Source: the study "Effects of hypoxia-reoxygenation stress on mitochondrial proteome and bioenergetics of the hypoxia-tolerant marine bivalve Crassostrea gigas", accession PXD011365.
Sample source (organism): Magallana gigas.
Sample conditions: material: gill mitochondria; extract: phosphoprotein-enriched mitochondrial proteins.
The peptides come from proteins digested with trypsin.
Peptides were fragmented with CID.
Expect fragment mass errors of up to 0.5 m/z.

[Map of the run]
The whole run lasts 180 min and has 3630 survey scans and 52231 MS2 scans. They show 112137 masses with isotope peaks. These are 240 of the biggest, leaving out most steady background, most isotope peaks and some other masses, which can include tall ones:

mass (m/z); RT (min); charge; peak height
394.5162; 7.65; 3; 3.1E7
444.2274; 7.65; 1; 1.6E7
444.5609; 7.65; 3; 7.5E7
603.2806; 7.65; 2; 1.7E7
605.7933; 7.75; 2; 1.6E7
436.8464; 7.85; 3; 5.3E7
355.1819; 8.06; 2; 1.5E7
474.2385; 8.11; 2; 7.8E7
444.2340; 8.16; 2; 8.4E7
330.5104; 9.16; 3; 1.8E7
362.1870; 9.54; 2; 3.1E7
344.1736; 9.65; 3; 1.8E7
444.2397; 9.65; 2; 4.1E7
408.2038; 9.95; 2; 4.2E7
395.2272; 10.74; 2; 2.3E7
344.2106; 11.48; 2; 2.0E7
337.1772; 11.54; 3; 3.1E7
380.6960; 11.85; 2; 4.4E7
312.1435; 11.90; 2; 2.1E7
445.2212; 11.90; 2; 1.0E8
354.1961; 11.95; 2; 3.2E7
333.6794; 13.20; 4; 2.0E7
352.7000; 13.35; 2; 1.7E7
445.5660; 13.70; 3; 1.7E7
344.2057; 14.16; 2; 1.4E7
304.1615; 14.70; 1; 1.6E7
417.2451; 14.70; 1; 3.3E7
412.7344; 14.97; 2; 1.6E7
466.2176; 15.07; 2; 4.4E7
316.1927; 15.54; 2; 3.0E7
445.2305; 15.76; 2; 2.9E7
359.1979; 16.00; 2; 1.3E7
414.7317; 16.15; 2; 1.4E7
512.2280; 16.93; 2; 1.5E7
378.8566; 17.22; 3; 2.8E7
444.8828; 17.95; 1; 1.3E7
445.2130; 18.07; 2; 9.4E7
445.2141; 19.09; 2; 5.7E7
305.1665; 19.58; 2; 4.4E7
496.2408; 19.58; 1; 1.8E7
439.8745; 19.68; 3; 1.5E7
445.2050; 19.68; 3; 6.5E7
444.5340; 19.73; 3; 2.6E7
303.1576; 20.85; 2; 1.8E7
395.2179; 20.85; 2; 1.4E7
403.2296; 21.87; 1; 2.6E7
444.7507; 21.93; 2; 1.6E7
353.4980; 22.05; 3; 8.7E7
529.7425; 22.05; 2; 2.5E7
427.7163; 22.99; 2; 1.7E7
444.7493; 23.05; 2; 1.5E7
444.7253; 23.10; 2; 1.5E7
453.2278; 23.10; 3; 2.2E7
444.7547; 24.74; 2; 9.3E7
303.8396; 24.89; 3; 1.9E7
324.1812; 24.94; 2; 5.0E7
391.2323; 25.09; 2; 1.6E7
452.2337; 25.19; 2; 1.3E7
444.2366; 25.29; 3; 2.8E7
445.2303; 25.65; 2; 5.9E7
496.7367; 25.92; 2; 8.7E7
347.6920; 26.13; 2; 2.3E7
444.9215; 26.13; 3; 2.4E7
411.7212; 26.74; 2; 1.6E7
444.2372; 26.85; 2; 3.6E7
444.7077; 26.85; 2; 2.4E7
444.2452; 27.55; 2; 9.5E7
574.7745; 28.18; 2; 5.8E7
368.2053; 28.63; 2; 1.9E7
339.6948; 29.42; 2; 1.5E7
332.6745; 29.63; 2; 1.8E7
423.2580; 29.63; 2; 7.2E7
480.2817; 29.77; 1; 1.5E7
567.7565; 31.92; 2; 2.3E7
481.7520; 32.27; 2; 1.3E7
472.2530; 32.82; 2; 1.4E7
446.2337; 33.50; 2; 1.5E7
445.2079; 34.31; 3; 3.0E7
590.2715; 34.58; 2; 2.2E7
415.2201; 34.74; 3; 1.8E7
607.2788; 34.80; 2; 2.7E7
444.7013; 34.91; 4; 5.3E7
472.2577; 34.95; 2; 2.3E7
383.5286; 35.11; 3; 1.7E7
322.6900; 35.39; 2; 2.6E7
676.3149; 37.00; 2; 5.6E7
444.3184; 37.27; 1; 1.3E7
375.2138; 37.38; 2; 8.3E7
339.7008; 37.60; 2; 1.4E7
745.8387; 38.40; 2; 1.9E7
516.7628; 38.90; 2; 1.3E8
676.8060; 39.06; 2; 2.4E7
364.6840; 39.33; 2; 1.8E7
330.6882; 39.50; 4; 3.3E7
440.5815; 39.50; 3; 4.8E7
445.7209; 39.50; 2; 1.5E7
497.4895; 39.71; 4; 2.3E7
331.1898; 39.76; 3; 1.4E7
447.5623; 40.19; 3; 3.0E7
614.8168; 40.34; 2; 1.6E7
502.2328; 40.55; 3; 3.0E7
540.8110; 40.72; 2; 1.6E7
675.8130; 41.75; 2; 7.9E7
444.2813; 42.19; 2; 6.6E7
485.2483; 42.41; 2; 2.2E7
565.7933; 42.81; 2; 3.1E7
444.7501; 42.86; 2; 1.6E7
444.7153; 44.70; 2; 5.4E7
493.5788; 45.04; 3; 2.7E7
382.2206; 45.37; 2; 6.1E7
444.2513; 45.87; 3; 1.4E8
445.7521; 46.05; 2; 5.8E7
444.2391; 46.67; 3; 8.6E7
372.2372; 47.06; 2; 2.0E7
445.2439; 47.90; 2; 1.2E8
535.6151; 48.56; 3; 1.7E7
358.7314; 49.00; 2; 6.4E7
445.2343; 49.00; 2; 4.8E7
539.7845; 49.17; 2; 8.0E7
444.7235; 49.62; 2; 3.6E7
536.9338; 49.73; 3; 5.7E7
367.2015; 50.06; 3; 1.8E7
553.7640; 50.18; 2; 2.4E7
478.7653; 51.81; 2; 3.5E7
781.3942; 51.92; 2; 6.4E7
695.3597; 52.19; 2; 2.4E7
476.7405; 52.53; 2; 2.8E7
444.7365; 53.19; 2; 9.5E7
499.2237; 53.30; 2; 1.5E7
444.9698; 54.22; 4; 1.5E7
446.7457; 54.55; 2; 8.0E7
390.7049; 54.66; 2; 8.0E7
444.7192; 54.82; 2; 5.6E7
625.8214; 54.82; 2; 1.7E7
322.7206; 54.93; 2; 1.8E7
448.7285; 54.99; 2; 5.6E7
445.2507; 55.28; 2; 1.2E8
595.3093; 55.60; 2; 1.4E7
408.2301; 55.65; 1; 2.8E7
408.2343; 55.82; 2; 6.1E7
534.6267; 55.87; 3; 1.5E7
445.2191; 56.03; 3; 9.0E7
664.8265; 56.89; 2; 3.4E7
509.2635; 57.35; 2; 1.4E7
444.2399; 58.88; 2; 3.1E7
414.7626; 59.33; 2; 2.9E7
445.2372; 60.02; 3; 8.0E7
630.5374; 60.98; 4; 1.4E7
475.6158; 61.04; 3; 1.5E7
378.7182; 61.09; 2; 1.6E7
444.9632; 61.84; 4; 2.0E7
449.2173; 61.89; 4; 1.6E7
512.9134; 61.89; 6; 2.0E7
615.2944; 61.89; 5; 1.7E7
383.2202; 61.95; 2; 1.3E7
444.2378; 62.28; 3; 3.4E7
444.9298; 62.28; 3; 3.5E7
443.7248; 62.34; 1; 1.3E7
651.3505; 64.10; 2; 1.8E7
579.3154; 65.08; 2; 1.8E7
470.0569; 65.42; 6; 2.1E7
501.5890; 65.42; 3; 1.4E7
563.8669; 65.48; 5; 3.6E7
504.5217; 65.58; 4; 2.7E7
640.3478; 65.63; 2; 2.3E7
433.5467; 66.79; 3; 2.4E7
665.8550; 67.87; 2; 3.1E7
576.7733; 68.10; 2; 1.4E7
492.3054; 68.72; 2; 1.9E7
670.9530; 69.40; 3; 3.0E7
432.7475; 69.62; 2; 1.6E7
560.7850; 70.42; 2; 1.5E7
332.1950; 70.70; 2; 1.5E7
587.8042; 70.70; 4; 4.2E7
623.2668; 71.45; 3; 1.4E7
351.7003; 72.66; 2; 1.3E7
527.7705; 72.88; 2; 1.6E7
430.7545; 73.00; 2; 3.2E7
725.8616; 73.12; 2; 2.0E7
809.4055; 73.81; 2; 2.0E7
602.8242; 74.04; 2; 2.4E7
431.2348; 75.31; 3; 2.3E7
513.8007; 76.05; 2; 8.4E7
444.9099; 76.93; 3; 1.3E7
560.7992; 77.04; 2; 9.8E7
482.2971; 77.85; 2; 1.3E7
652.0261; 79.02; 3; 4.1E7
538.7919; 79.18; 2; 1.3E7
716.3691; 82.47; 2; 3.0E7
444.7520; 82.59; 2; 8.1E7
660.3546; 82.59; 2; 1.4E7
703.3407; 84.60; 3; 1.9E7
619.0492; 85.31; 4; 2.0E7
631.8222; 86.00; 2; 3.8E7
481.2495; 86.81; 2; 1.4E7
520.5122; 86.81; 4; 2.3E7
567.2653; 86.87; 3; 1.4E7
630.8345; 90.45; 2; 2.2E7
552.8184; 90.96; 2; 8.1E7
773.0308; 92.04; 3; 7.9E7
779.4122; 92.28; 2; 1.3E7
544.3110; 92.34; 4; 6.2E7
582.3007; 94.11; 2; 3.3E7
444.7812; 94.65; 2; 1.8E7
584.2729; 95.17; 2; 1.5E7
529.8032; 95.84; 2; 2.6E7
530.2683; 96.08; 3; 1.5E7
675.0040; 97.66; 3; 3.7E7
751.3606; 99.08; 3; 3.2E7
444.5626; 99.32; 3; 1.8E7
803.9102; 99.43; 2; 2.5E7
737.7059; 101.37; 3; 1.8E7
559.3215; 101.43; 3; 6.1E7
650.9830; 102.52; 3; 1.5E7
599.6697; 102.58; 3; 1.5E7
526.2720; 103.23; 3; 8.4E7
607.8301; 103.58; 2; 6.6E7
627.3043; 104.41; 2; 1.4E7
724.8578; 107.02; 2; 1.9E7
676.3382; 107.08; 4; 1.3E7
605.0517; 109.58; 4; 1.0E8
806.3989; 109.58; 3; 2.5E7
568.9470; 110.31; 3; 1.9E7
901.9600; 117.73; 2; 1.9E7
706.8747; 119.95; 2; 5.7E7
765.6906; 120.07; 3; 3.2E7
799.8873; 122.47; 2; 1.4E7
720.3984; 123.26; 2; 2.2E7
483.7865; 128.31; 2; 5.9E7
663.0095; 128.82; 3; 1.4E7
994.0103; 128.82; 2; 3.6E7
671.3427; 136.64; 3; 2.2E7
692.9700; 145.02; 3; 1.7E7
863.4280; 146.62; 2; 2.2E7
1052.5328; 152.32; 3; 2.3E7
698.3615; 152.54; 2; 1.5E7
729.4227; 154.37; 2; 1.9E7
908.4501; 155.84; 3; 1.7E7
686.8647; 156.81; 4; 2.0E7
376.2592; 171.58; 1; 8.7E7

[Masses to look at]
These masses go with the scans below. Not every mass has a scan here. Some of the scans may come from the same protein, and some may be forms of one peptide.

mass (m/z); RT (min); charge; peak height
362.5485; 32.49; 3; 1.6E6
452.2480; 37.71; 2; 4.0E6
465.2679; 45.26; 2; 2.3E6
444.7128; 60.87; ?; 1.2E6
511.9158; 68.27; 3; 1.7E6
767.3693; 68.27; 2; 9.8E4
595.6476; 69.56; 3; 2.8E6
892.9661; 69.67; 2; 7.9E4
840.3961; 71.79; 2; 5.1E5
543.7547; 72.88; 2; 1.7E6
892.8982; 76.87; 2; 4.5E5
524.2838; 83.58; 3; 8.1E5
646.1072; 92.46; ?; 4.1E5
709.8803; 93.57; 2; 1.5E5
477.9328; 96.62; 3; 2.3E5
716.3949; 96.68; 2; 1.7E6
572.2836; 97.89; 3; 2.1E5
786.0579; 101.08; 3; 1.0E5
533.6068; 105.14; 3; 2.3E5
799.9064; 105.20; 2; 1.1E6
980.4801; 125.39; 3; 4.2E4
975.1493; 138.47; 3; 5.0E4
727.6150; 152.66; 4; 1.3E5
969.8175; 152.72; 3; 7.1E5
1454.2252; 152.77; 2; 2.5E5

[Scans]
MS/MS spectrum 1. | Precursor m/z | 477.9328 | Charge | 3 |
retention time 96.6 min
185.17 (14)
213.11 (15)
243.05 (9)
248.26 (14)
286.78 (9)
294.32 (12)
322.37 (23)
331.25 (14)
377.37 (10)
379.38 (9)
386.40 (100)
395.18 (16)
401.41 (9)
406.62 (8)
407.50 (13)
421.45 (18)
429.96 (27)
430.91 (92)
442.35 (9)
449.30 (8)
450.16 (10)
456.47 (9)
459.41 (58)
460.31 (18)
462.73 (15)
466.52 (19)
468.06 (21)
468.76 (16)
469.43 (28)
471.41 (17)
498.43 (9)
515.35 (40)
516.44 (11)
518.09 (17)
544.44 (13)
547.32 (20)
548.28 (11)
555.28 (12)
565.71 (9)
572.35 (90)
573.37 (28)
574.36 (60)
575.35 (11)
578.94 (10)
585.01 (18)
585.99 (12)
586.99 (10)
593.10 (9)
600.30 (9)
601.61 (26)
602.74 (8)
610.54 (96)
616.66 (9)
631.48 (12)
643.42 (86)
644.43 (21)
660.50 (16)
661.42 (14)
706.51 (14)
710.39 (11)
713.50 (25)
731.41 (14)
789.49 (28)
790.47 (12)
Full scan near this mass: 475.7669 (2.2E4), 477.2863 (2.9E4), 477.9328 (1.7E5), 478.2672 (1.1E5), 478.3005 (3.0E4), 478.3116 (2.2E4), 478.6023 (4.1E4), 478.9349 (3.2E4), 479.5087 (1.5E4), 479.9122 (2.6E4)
Leading candidate: LVFDVSQAGPGTLK [fairly confident]
Fragment assignments: 185.17 [a2] | 213.11 [b2] | 322.37 [y7^2] | 386.40 [y8^2] | 429.96 [y9^2] | 430.91 [b8^2] | 459.41 [b9^2] | 515.35 [y5] | 516.44 [y5 iso1] | 572.35 [y6] | 573.37 [y6 iso1] | 574.36 [b5] | 575.35 [b5 iso1] | 610.54 [y12^2] | 643.42 [y7 or b13^2] | 789.49 [b7] | 790.47 [b7 iso1]

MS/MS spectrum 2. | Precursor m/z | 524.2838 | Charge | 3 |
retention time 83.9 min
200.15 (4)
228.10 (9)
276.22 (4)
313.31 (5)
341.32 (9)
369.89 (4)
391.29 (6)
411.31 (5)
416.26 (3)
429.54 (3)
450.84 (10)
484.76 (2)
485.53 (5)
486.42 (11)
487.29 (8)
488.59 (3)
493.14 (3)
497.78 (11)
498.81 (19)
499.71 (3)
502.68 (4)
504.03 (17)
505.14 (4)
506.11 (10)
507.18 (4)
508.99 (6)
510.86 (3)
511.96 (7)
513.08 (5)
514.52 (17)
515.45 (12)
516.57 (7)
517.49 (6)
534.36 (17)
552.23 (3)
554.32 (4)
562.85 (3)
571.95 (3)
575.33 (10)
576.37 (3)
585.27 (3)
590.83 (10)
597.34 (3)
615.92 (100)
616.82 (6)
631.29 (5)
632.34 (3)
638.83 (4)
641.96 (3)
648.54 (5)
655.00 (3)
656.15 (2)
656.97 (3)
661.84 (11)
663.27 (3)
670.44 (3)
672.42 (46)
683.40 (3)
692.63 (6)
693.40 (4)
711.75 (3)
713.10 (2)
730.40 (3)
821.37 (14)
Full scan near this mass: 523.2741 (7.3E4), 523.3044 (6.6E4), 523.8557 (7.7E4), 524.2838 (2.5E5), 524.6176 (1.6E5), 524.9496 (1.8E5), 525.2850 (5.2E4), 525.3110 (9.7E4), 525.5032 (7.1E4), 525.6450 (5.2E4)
Leading candidate: GGILGRPMDVAIDTR [confident]
Fragment assignments: 228.10 [b3] | 276.22 [y2] | 341.32 [b4] | 391.29 [y3] | 486.42 [y13^3 or y4-H2O] | 498.81 [b10^2] | 534.36 [b11^2] | 554.32 [b6] | 575.33 [y5] | 576.37 [y5 iso1] | 590.83 [b12^2] | 615.92 [y11^2] | 672.42 [y12^2]

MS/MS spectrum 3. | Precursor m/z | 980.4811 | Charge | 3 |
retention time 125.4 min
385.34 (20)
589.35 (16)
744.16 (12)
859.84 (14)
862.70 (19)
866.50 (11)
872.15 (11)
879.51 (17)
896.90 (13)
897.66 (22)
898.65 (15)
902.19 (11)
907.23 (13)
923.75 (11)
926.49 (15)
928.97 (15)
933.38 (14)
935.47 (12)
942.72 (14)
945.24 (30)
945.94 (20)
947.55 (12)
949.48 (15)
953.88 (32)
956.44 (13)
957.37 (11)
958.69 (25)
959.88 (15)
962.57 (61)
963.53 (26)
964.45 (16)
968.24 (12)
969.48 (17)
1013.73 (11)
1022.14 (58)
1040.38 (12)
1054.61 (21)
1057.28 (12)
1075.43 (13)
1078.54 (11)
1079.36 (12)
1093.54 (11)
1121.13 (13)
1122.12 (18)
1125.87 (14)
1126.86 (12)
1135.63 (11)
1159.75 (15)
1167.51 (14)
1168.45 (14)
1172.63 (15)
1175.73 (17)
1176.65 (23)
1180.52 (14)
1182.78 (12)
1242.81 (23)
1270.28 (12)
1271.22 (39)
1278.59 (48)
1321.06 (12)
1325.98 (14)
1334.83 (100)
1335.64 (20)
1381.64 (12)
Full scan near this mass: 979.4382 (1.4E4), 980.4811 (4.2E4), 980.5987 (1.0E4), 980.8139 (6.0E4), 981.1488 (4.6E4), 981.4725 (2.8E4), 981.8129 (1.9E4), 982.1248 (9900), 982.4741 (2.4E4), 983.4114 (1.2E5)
Leading candidate: AEVVGPGSSLPVSLSDNYGQM(ox)M(ox)VGFIPR [fairly confident]
Fragment assignments: 385.34 [y3] | 589.35 [y5] | 879.51 [b10-H2O] | 897.66 [b10] | 898.65 [b10 iso1] | 1022.14 [y18^2] | 1078.54 [y19^2] | 1093.54 [b12 or y9-NH3] | 1122.12 [y20^2] | 1167.51 [y10] | 1180.52 [b13] | 1242.81 [y23^2] | 1271.22 [y24^2] | 1278.59 [b25^2] | 1321.06 [y25^2] | 1334.83 [b26^2]

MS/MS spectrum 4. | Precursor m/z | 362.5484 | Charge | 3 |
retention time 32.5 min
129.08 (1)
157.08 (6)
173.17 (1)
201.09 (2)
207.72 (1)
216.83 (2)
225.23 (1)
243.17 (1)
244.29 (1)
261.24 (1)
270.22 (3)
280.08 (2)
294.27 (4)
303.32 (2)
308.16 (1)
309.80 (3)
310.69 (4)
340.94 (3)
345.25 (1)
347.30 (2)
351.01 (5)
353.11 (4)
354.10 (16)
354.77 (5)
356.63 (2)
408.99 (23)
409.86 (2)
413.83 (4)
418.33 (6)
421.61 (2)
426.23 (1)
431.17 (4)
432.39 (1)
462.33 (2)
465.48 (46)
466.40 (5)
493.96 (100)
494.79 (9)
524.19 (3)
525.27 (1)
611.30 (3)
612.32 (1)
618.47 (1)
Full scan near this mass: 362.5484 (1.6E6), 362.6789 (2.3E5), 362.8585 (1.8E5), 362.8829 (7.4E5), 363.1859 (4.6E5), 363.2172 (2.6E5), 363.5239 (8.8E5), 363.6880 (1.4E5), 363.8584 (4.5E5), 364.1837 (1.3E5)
Leading candidate: VGLVVGEEKR [confident]
Fragment assignments: 270.22 [b3] | 309.80 [y5^2] | 408.99 [y7^2] | 465.48 [y8^2] | 493.96 [y9^2]

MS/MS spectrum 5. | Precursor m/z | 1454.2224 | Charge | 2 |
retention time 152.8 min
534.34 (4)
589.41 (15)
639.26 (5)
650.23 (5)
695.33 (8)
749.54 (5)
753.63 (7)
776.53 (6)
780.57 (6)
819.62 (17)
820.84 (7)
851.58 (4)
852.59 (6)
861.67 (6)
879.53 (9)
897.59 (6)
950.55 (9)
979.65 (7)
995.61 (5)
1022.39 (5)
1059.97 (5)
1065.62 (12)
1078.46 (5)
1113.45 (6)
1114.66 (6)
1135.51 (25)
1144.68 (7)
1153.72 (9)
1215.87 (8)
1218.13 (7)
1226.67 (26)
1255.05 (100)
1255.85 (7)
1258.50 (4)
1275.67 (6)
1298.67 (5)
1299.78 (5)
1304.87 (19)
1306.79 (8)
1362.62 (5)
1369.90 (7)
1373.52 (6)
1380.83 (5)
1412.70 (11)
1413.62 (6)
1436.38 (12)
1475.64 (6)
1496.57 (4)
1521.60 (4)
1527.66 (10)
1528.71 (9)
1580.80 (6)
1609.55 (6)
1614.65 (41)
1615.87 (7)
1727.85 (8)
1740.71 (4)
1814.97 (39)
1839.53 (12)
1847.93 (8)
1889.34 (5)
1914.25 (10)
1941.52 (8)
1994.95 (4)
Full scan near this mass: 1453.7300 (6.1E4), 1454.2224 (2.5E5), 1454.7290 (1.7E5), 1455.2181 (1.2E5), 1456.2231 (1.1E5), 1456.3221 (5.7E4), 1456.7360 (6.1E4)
Compared with scan 3, the neutral mass is about 31.99 Da lighter. The peaks in common include that scan's b10 and y5. Moved by the same mass, divided by the ion's charge: scan 3's y10 to 1135.51, y23^2 to 1226.67, y24^2 to 1255.05, y25^2 to 1304.87.
Leading candidate: AEVVGPGSSLPVSLSDNYGQMMVGFIPR [confident]
Fragment assignments: 589.41 [y5] | 819.62 [y7] | 879.53 [b10-H2O] | 897.59 [b10] | 950.55 [y8] | 1065.62 [a12] | 1078.46 [y9] | 1135.51 [y10] | 1226.67 [y23^2] | 1255.05 [y24^2] | 1275.67 [b14-H2O] | 1298.67 [y11] | 1299.78 [y11 iso1] | 1304.87 [y25^2] | 1362.62 [b15-H2O] | 1380.83 [b15] | 1412.70 [y12] | 1413.62 [y12 iso1] | 1527.66 [y13] | 1528.71 [y13 iso1] | 1614.65 [y14] | 1727.85 [y15] | 1814.97 [y16] | 1914.25 [y17]

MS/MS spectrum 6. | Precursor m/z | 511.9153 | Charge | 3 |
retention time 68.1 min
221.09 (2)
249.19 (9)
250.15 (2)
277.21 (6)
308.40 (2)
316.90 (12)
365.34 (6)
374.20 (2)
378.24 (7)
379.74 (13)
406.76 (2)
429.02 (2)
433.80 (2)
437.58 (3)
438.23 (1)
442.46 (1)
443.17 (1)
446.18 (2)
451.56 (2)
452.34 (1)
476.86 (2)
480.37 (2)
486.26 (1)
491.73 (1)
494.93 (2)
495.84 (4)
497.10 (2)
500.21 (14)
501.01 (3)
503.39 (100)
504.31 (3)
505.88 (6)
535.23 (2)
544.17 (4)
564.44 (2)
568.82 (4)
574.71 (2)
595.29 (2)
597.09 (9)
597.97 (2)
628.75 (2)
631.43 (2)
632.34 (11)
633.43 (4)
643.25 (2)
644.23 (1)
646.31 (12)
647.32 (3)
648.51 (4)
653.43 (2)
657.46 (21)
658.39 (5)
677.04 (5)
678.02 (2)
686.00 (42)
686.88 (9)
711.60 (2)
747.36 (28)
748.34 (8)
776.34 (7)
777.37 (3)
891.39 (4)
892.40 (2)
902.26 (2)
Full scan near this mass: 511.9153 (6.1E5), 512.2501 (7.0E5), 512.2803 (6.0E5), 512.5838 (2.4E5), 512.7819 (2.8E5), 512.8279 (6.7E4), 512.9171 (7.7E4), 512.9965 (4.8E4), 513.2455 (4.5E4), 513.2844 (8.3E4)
Leading candidate: YGGEHVN(deam)GSPFQLK [confident]
Fragment assignments: 221.09 [b2] | 316.90 [y5^2] | 379.74 [b7^2 or y7-H2O^2] | 495.84 [y9^2] | 500.21 [b10^2] | 544.17 [b5] | 632.34 [y5] | 633.43 [y5 iso1] | 657.46 [y12^2] | 686.00 [y13^2] | 776.34 [y7] | 777.37 [y7 iso1] | 891.39 [y8] | 892.40 [y8 iso1] | 902.26 [b9]

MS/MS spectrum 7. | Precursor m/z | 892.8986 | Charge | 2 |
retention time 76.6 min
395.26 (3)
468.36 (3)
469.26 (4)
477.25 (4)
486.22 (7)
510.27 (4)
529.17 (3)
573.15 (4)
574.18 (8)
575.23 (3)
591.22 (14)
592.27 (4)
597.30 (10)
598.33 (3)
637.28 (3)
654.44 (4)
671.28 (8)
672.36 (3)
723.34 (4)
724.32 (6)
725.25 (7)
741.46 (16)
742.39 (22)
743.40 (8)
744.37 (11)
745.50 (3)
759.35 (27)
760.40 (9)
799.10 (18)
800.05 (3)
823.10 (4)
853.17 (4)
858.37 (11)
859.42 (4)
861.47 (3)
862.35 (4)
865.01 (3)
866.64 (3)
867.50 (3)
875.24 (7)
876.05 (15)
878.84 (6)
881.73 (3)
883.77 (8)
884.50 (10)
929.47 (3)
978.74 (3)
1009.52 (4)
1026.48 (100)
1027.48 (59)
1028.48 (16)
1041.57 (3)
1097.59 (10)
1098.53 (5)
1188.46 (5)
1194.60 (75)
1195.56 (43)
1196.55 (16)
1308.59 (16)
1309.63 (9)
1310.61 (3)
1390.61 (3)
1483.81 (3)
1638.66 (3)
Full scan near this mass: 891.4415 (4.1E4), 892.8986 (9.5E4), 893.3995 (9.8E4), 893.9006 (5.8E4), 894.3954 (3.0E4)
Leading candidate: TSNC(pam)NPAPANFSDFTK [leaning]
Fragment assignments: 395.26 [y3] | 477.25 [b4] | 510.27 [y4] | 573.15 [b5-H2O] | 574.18 [b5-NH3] | 575.23 [b5-NH3 iso1] | 591.22 [b5] | 592.27 [b5 iso1] | 597.30 [y5] | 598.33 [y5 iso1] | 671.28 [b6-NH3] | 672.36 [b6-NH3 iso1] | 741.46 [b7-H2O] | 744.37 [y6] | 745.50 [y6 iso1] | 759.35 [b7] | 760.40 [b7 iso1] | 799.10 [y14^2] | 858.37 [y7] | 859.42 [y7 iso1] | 929.47 [y8] | 1009.52 [y9-NH3] | 1026.48 [y9] | 1027.48 [y9 iso1] | 1041.57 [b10] | 1097.59 [y10] | 1098.53 [y10 iso1] | 1188.46 [b11] | 1194.60 [y11] | 1195.56 [y11 iso1] | 1308.59 [y12] | 1309.63 [y12 iso1] | 1390.61 [b13] | 1638.66 [b15]

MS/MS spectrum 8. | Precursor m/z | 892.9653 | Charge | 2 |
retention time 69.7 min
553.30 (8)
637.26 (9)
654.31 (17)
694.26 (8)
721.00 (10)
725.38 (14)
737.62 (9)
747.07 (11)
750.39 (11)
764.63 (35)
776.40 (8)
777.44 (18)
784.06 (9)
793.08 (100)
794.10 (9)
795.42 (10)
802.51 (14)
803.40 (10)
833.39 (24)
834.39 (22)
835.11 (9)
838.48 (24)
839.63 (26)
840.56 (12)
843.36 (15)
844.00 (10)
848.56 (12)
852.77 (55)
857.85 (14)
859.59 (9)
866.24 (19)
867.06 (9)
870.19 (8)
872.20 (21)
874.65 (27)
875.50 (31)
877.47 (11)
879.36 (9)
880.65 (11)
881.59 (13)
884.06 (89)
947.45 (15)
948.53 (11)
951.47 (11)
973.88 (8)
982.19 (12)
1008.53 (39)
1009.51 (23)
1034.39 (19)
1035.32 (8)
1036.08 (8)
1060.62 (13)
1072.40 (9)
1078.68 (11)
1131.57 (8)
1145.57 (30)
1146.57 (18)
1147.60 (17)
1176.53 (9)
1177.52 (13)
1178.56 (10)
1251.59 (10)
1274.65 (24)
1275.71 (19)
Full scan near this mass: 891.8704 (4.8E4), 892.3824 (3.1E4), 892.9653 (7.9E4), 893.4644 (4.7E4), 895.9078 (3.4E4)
Leading candidate: VTGPGVEHGILATYQSR [confident]
Fragment assignments: 553.30 [y4] | 637.26 [y5-NH3] | 654.31 [y5] | 725.38 [y6] | 764.63 [y14^2] | 777.44 [b8] | 793.08 [y15^2] | 838.48 [y7] | 884.06 [p-H2O^2] | 947.45 [b10] | 948.53 [b10 iso1] | 951.47 [y8] | 1008.53 [y9] | 1009.51 [y9 iso1] | 1060.62 [b11] | 1131.57 [b12] | 1145.57 [y10] | 1146.57 [y10 iso1] | 1274.65 [y11] | 1275.71 [y11 iso1]

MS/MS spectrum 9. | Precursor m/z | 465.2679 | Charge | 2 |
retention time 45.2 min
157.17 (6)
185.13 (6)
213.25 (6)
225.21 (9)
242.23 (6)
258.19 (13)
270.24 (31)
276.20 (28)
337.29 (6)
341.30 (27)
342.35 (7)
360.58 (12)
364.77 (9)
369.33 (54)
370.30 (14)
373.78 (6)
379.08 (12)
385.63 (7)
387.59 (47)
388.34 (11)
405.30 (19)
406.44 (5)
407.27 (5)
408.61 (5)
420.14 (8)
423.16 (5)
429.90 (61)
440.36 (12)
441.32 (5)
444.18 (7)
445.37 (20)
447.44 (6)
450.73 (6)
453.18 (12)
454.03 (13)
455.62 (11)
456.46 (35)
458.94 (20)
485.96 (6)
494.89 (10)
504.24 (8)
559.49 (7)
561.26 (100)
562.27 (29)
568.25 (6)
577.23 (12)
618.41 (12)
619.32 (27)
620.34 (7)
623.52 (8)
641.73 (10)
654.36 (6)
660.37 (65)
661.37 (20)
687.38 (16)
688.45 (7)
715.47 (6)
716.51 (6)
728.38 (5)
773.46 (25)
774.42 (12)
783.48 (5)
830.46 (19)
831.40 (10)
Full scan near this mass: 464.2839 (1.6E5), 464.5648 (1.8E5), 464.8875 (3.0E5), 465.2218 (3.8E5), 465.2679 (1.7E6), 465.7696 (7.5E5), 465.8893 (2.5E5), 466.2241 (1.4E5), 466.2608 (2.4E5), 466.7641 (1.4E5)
Leading candidate: VGLVVGEEK [confident]
Fragment assignments: 157.17 [b2] | 242.23 [a3] | 258.19 [y2-H2O] | 270.24 [b3] | 276.20 [y2] | 341.30 [a4] | 369.33 [b4] | 370.30 [b4 iso1] | 387.59 [y7^2] | 405.30 [y3] | 406.44 [y3 iso1] | 440.36 [a5] | 444.18 [y4-H2O] | 456.46 [p-H2O^2] | 561.26 [y5] | 562.27 [y5 iso1] | 654.36 [b7] | 660.37 [y6] | 661.37 [y6 iso1] | 773.46 [y7] | 774.42 [y7 iso1] | 783.48 [b8] | 830.46 [y8] | 831.40 [y8 iso1]

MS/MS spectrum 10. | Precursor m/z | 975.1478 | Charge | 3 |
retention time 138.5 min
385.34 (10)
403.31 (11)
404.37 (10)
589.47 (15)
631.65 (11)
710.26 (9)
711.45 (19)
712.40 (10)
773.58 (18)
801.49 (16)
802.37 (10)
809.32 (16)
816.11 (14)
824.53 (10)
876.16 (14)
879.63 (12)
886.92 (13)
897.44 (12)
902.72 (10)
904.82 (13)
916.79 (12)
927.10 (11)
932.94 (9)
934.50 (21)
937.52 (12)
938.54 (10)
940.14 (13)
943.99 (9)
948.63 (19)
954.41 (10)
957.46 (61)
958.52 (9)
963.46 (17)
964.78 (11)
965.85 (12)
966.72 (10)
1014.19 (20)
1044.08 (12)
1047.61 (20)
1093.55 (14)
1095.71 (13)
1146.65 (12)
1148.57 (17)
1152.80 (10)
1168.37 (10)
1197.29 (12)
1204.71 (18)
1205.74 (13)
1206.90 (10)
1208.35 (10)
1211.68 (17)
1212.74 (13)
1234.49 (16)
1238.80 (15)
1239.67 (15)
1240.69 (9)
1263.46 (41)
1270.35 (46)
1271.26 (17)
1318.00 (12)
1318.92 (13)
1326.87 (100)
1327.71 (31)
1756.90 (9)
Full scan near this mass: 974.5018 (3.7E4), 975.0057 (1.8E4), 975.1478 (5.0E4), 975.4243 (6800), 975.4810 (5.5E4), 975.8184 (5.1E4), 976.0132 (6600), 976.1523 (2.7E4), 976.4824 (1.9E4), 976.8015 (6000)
Compared with scan 3, this peptide measures about 16.00 Da lighter. The peaks in common include scan 3's b10, y3 and y5. Moved by the same mass, divided by the ion's charge: scan 3's b25^2 to 1270.35, b26^2 to 1326.87, y18^2 to 1014.19, y23^2 to 1234.49, y24^2 to 1263.46.
Leading candidate: AEVVGPGSSLPVSLSDNYGQM(ox)MVGFIPR [leaning]; alternatively AEVVGPGSSLPVSLSDNYGQMM(ox)VGFIPR [doubtful]
The doubt is over which residue is modified.
Fragment assignments, assuming the first: 385.34 [y3] | 589.47 [y5] | 801.49 [y7-H2O] | 802.37 [y7-H2O iso1] | 816.11 [y14^2] | 886.92 [b18^2] | 897.44 [b10] | 965.85 [y17^2] | 1014.19 [y18^2] | 1044.08 [b21-H2O^2] | 1093.55 [b12] | 1168.37 [b23^2] | 1234.49 [y23^2] | 1263.46 [y24^2] | 1270.35 [b25^2] | 1326.87 [b26^2]

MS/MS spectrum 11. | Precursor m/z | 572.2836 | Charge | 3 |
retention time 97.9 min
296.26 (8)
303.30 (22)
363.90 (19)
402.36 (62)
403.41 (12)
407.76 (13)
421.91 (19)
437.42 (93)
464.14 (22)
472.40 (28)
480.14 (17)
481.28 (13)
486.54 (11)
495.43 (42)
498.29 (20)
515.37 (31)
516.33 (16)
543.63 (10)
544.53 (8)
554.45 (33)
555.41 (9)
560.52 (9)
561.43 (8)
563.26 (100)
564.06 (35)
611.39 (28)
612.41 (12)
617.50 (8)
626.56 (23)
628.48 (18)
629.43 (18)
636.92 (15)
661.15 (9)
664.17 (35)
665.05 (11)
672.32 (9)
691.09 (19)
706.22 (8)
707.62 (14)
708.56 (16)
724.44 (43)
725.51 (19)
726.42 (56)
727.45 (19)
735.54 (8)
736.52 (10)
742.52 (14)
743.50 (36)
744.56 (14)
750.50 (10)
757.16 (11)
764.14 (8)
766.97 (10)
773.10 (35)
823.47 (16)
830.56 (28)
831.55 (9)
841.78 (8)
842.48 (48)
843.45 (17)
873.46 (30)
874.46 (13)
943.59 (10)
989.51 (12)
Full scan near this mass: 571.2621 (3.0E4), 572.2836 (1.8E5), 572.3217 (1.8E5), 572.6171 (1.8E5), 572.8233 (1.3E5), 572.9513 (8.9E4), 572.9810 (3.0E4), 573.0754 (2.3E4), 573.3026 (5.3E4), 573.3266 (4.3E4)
Leading candidate: GLEDKEAVFYVEMGK [confident]
Fragment assignments: 421.91 [b8^2] | 437.42 [y7^2] | 464.14 [y4] | 495.43 [b9^2] | 563.26 [y5] | 617.50 [b11-H2O^2] | 626.56 [b11^2] | 672.32 [b6] | 691.09 [b12^2] | 708.56 [y12^2] | 726.42 [y6] | 727.45 [y6 iso1] | 743.50 [b7] | 744.56 [b7 iso1] | 764.14 [y13-H2O^2] | 773.10 [y13^2] | 842.48 [b8] | 843.45 [b8 iso1] | 873.46 [y7] | 874.46 [y7 iso1] | 989.51 [b9]

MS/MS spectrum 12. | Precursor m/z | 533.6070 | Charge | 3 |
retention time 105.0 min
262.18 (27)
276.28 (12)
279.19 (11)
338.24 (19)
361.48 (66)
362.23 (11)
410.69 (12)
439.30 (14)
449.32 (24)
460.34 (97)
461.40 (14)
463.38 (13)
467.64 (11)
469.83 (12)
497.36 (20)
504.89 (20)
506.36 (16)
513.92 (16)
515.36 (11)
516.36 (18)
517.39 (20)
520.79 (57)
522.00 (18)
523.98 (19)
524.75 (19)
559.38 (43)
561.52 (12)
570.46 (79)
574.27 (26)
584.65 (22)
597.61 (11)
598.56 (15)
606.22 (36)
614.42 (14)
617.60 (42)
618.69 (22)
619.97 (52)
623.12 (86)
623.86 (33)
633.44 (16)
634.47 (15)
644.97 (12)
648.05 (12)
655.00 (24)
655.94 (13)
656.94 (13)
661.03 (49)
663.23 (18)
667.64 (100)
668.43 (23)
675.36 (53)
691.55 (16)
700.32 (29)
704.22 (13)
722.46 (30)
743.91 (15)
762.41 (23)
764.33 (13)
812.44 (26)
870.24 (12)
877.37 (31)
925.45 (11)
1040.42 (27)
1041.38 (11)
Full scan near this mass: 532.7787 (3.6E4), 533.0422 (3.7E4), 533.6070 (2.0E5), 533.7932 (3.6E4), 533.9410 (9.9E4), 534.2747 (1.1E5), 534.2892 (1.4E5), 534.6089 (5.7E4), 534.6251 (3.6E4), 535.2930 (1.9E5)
Leading candidate: YDPTETGLYVVSVR [confident]
Fragment assignments: 279.19 [b2] | 439.30 [b8^2] | 460.34 [y4] | 461.40 [y4 iso1] | 497.36 [y9^2] | 520.79 [b9^2] | 559.38 [y5] | 570.46 [b10^2] | 606.22 [b5] | 619.97 [b11^2] | 661.03 [y12^2] | 722.46 [y6] | 764.33 [b7] | 877.37 [b8] | 1040.42 [b9] | 1041.38 [b9 iso1]

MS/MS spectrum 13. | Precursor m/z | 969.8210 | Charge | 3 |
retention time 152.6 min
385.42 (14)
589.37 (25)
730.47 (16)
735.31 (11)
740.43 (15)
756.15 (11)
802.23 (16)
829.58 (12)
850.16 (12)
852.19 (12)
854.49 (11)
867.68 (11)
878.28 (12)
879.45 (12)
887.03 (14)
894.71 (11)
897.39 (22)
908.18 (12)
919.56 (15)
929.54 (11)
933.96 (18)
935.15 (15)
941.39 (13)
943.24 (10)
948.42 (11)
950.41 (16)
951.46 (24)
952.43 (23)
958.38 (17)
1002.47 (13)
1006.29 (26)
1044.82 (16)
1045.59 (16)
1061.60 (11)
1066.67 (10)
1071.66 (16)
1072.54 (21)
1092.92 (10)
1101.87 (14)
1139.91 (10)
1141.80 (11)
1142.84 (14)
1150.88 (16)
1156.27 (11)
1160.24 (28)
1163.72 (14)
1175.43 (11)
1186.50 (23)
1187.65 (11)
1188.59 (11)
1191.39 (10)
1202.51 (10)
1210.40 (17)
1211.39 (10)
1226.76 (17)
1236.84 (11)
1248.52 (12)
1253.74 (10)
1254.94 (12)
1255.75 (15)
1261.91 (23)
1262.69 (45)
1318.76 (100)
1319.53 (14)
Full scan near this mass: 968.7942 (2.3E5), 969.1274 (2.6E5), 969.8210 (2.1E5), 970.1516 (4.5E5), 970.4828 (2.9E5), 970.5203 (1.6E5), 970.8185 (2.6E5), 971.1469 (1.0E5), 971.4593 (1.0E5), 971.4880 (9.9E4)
Same neutral mass as scan 5, at another charge and at about the same time. Recurring here: scan 5's b10, y5, y8 and y23^2.
Leading candidate: AEVVGPGSSLPVSLSDNYGQMMVGFIPR [fairly confident]
Fragment assignments: 589.37 [y5] | 879.45 [b10-H2O] | 887.03 [b18^2] | 897.39 [b10] | 908.18 [y16^2] | 950.41 [y8] | 1006.29 [y18^2] | 1160.24 [b23^2] | 1226.76 [y23^2] | 1318.76 [b26^2]

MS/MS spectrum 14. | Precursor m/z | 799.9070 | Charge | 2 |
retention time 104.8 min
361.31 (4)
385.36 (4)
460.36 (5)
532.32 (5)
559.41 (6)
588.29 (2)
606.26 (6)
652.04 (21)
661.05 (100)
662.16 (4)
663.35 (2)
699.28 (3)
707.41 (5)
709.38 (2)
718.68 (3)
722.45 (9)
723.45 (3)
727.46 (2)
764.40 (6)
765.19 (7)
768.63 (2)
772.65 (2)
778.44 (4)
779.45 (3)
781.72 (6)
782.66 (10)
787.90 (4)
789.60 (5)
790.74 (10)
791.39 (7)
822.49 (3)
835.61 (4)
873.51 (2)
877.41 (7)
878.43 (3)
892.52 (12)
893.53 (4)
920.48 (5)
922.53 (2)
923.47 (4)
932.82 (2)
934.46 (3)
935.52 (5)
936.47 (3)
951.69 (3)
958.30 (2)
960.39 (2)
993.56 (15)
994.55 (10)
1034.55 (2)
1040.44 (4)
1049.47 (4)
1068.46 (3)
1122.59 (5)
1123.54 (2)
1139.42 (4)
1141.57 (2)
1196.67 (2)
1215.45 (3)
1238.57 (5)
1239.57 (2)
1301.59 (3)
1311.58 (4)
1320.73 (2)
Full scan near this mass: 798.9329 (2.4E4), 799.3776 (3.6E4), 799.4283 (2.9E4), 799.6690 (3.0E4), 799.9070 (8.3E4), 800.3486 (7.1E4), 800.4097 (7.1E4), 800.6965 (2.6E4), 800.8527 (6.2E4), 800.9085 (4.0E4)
The same neutral mass as scan 12, at another charge and at about the same time. Shared peaks include scan 12's b5, b7, b8, b9, y4, y5, y6 and y12^2.
Leading candidate: YDPTETGLYVVSVR [confident]
Fragment assignments: 361.31 [y3] | 460.36 [y4] | 559.41 [y5] | 588.29 [b5-H2O] | 606.26 [b5] | 652.04 [y12-H2O^2] | 661.05 [y12^2] | 707.41 [b6] | 722.45 [y6] | 723.45 [y6 iso1] | 764.40 [b7] | 790.74 [p-H2O^2] | 835.61 [y7] | 877.41 [b8] | 878.43 [b8 iso1] | 892.52 [y8] | 893.53 [y8 iso1] | 993.56 [y9] | 994.55 [y9 iso1] | 1040.44 [b9] | 1122.59 [y10] | 1123.54 [y10 iso1] | 1238.57 [b11] | 1239.57 [b11 iso1] | 1320.73 [y12]

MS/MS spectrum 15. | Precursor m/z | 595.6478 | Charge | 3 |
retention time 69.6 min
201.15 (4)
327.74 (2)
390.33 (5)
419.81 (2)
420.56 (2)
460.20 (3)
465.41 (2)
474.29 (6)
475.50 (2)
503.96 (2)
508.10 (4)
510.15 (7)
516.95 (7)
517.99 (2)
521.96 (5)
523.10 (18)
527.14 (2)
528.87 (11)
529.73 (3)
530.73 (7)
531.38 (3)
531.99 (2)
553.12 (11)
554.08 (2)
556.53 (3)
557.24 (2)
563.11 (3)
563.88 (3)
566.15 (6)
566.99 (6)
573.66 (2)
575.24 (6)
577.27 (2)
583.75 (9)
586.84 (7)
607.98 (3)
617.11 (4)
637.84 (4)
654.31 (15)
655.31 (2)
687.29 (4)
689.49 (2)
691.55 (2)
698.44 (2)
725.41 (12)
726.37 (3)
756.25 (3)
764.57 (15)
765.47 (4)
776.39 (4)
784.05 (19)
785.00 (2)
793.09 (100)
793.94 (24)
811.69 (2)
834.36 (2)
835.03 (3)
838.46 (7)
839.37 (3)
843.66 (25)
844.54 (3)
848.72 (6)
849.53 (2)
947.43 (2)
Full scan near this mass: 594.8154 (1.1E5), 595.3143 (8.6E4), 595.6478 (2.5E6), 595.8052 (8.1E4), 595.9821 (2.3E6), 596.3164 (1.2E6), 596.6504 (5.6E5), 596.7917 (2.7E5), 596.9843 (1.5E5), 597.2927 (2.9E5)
Same neutral mass as scan 8, at another charge and at about the same time. The peaks in common include that scan's b10, y4, y5, y6, y7, y14^2 and y15^2.
Leading candidate: VTGPGVEHGILATYQSR [confident]
Fragment assignments: 201.15 [b2] | 390.33 [y3] | 474.29 [b10^2] | 523.10 [y15-H2O^3] | 528.87 [y15^3] | 553.12 [y4] | 554.08 [y4 iso1] | 637.84 [y11^2] | 654.31 [y5] | 655.31 [y5 iso1] | 725.41 [y6] | 726.37 [y6 iso1] | 764.57 [y14^2] | 784.05 [y15-H2O^2] | 793.09 [y15^2] | 838.46 [y7] | 839.37 [y7 iso1] | 843.66 [y16^2] | 947.43 [b10]

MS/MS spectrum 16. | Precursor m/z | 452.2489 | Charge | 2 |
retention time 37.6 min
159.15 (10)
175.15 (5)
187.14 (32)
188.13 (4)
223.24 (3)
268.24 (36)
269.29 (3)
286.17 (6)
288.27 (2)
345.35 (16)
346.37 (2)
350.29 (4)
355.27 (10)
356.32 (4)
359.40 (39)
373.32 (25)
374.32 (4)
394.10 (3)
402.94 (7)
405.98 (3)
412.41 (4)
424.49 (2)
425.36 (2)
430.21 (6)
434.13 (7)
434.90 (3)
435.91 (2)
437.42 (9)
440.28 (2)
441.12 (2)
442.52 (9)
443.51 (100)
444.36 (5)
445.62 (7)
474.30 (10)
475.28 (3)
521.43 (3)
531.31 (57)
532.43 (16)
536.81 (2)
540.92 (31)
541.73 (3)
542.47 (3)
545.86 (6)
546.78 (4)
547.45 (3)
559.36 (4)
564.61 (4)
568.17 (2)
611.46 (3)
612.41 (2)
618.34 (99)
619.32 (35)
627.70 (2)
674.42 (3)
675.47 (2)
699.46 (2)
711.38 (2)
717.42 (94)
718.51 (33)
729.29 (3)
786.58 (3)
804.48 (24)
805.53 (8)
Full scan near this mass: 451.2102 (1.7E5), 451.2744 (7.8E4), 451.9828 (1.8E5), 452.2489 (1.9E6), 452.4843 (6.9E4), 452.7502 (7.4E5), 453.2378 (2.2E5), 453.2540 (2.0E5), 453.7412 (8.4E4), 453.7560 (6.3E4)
Leading candidate: VSVSGEGLR [confident]
Fragment assignments: 159.15 [a2] | 175.15 [y1] | 187.14 [b2] | 268.24 [b3-H2O] | 286.17 [b3] | 288.27 [y2] | 345.35 [y3] | 355.27 [b4-H2O] | 356.32 [b4-H2O iso1] | 359.40 [y7^2] | 373.32 [b4] | 374.32 [b4 iso1] | 430.21 [b5] | 443.51 [p-H2O^2] | 474.30 [y4] | 475.28 [y4 iso1] | 531.31 [y5] | 532.43 [y5 iso1] | 559.36 [b6] | 618.34 [y6] | 619.32 [y6 iso1] | 699.46 [y7-H2O] | 711.38 [b8-H2O] | 717.42 [y7] | 718.51 [y7 iso1] | 804.48 [y8] | 805.53 [y8 iso1]

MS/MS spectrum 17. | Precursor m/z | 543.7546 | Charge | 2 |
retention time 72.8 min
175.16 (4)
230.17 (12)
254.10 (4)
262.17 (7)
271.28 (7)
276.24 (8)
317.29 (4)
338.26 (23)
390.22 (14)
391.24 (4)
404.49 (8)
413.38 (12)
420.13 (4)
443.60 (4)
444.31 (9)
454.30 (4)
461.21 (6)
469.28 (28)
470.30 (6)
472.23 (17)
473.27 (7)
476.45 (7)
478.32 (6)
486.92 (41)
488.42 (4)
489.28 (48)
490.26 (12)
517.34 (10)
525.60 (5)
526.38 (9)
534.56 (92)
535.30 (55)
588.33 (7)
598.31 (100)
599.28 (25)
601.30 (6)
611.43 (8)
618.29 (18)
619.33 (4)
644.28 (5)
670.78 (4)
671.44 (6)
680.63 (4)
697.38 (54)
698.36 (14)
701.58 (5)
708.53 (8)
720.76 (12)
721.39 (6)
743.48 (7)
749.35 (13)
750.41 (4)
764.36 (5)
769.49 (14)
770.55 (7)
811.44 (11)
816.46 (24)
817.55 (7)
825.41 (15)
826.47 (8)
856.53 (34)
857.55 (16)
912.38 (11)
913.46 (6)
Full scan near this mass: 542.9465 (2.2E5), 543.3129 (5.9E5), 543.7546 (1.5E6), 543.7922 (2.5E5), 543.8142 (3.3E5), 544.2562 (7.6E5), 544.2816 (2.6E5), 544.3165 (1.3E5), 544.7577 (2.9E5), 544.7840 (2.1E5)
Leading candidate: GGFQVEMYR [confident]
Fragment assignments: 175.16 [y1] | 262.17 [b3] | 338.26 [y2] | 390.22 [b4] | 391.24 [b4 iso1] | 413.38 [y6^2] | 469.28 [y3] | 470.30 [y3 iso1] | 472.23 [b5-NH3] | 473.27 [b5-NH3 iso1] | 486.92 [y7^2] | 489.28 [b5] | 490.26 [b5 iso1] | 534.56 [p-H2O^2] | 598.31 [y4] | 599.28 [y4 iso1] | 601.30 [b6-NH3] | 618.29 [b6] | 619.33 [b6 iso1] | 697.38 [y5] | 698.36 [y5 iso1] | 721.39 [a7] | 749.35 [b7] | 750.41 [b7 iso1] | 825.41 [y6] | 826.47 [y6 iso1] | 912.38 [b8] | 913.46 [b8 iso1]

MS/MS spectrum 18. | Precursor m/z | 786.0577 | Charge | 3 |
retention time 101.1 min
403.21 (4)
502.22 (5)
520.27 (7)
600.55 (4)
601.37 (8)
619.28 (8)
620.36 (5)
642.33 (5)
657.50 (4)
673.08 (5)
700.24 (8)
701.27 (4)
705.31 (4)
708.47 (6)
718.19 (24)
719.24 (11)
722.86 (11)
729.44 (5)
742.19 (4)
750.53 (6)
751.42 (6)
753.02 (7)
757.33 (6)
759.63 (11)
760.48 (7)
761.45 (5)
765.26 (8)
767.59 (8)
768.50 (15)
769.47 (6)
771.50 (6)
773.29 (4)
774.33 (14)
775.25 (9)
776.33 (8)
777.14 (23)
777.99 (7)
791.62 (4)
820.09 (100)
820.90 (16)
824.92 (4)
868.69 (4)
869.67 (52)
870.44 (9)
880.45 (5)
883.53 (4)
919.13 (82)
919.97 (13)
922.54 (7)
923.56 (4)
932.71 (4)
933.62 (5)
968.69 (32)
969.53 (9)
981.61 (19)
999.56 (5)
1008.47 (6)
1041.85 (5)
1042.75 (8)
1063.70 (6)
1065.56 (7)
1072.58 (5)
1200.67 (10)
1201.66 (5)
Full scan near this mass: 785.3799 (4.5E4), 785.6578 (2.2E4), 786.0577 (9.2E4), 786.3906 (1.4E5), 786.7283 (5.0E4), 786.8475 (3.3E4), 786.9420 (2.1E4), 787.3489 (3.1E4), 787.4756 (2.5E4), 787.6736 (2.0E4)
Leading candidate: GDTFVVVGFYNDASVQPGNNKK [fairly confident]
Fragment assignments: 502.22 [b5-H2O] | 520.27 [b5] | 601.37 [b6-H2O] | 619.28 [b6] | 700.24 [b7-H2O] | 701.27 [b7-H2O iso1] | 718.19 [b7 or y13^2] | 757.33 [b8-H2O] | 820.09 [y15^2] | 869.67 [y16^2] | 919.13 [y17^2] | 922.54 [b9] | 923.56 [b9 iso1] | 968.69 [y18^2]

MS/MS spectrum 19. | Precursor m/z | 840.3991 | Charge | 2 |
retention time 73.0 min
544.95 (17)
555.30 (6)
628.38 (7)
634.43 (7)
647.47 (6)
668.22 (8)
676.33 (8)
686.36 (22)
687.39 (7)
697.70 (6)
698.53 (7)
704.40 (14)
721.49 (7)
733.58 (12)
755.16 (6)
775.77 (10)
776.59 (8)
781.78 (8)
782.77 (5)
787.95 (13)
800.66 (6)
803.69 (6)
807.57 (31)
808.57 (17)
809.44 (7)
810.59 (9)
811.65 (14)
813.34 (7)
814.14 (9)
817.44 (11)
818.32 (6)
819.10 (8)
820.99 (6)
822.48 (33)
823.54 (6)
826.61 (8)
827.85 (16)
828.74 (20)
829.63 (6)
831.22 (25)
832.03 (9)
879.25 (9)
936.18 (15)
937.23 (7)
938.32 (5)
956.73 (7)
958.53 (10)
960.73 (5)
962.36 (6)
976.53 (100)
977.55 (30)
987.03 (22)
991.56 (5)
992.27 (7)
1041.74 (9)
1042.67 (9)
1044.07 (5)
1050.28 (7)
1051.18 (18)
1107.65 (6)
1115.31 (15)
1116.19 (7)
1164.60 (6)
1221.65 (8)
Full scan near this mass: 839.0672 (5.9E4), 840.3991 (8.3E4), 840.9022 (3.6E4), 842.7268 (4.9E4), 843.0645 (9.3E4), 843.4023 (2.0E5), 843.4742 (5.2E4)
Leading candidate: TIDEGGMPSASGPGLYK [confident]
Fragment assignments: 555.30 [b6-H2O] | 634.43 [y6] | 676.33 [a7] | 686.36 [b7-H2O] | 687.39 [b7-H2O iso1] | 704.40 [b7] | 721.49 [y7] | 733.58 [y15^2] | 831.22 [p-H2O^2] | 879.25 [y9] | 958.53 [y10-H2O] | 976.53 [y10] | 977.55 [y10 iso1] | 1107.65 [y11] | 1164.60 [y12] | 1221.65 [y13]

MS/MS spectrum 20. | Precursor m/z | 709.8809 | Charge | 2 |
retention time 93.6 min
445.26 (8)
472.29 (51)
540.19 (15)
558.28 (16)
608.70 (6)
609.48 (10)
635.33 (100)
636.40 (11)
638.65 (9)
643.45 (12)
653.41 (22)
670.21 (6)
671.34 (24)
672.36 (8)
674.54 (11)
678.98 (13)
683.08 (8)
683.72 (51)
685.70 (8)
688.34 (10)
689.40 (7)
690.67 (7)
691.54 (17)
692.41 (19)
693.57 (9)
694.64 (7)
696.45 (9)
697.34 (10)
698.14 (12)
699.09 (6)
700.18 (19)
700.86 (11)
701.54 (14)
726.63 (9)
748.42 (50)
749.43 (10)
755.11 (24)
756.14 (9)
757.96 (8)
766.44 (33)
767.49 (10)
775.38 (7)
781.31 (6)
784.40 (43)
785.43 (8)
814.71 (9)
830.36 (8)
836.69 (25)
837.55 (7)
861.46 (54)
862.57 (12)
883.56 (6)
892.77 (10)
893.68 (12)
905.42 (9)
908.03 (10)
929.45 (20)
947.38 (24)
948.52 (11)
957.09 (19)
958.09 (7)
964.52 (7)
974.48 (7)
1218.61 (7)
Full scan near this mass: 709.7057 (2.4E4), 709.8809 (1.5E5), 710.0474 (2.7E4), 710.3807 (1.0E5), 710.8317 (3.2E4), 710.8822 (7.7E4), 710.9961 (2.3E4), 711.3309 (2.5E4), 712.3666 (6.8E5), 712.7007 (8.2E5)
Leading candidate: TVDEIIIYPAER [confident]
Fragment assignments: 445.26 [b4] | 472.29 [y4] | 540.19 [b5-H2O] | 558.28 [b5] | 635.33 [y5] | 636.40 [y5 iso1] | 653.41 [b6-H2O] | 671.34 [b6] | 672.36 [b6 iso1] | 700.86 [p-H2O^2] | 748.42 [y6] | 749.43 [y6 iso1] | 766.44 [b7-H2O] | 767.49 [b7-H2O iso1] | 784.40 [b7] | 785.43 [b7 iso1] | 861.46 [y7] | 862.57 [y7 iso1] | 929.45 [b8-H2O] | 947.38 [b8] | 948.52 [b8 iso1] | 974.48 [y8] | 1218.61 [y10]

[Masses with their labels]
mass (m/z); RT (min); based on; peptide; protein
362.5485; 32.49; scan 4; VGLVVGEEKR; Filamin-B (A0A8W8IRX2)
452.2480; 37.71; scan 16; VSVSGEGLR; Filamin-B (A0A8W8IRX2)
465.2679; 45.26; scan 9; VGLVVGEEK; Filamin-B (A0A8W8IRX2)
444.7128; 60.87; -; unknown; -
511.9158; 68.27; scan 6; YGGEHVN(deam)GSPFQLK; Filamin-B (A0A8W8IRX2)
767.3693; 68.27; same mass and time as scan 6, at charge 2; YGGEHVN(deam)GSPFQLK; Filamin-B (A0A8W8IRX2)
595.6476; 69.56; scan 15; VTGPGVEHGILATYQSR; Filamin-B (A0A8W8IRX2)
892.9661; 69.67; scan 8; VTGPGVEHGILATYQSR; Filamin-B (A0A8W8IRX2)
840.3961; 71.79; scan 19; TIDEGGMPSASGPGLYK; Filamin-B (A0A8W8IRX2)
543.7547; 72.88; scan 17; GGFQVEMYR; Filamin-B (A0A8W8IRX2)
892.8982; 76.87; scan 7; TSNC(pam)NPAPANFSDFTK (uncertain); Profilin (K1PRV7), if the peptide is right
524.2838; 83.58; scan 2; GGILGRPMDVAIDTR; Filamin-B (A0A8W8IRX2)
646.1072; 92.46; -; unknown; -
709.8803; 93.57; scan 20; TVDEIIIYPAER; Laccase-24 (K1QYL2)
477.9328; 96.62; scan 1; LVFDVSQAGPGTLK; Filamin-B (A0A8W8IRX2)
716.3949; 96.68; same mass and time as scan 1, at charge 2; LVFDVSQAGPGTLK; Filamin-B (A0A8W8IRX2)
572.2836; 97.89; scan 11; GLEDKEAVFYVEMGK; a variant or close relative of Filamin-B (A0A8W8IRX2)
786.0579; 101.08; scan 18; GDTFVVVGFYNDASVQPGNNKK; Profilin (K1PRV7)
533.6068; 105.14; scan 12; YDPTETGLYVVSVR; Filamin-B (A0A8W8IRX2)
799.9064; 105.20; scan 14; YDPTETGLYVVSVR; Filamin-B (A0A8W8IRX2)
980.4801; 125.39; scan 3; AEVVGPGSSLPVSLSDNYGQM(ox)M(ox)VGFIPR; a variant or close relative of Filamin-B (A0A8W8IRX2)
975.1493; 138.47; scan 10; AEVVGPGSSLPVSLSDNYGQM(ox)MVGFIPR (site uncertain); a variant or close relative of Filamin-B (A0A8W8IRX2)
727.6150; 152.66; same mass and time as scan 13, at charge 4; AEVVGPGSSLPVSLSDNYGQMMVGFIPR; a variant or close relative of Filamin-B (A0A8W8IRX2)
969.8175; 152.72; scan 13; AEVVGPGSSLPVSLSDNYGQMMVGFIPR; a variant or close relative of Filamin-B (A0A8W8IRX2)
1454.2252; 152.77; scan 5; AEVVGPGSSLPVSLSDNYGQMMVGFIPR; a variant or close relative of Filamin-B (A0A8W8IRX2)

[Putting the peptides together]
- Scans 1, 2, 3, 4, 5, 6, 8, 9, 10, 11, 12, 13, 14, 15, 16, 17 and 19: 12 peptides of Filamin-B (A0A8W8IRX2, Magallana gigas) or of its close relatives.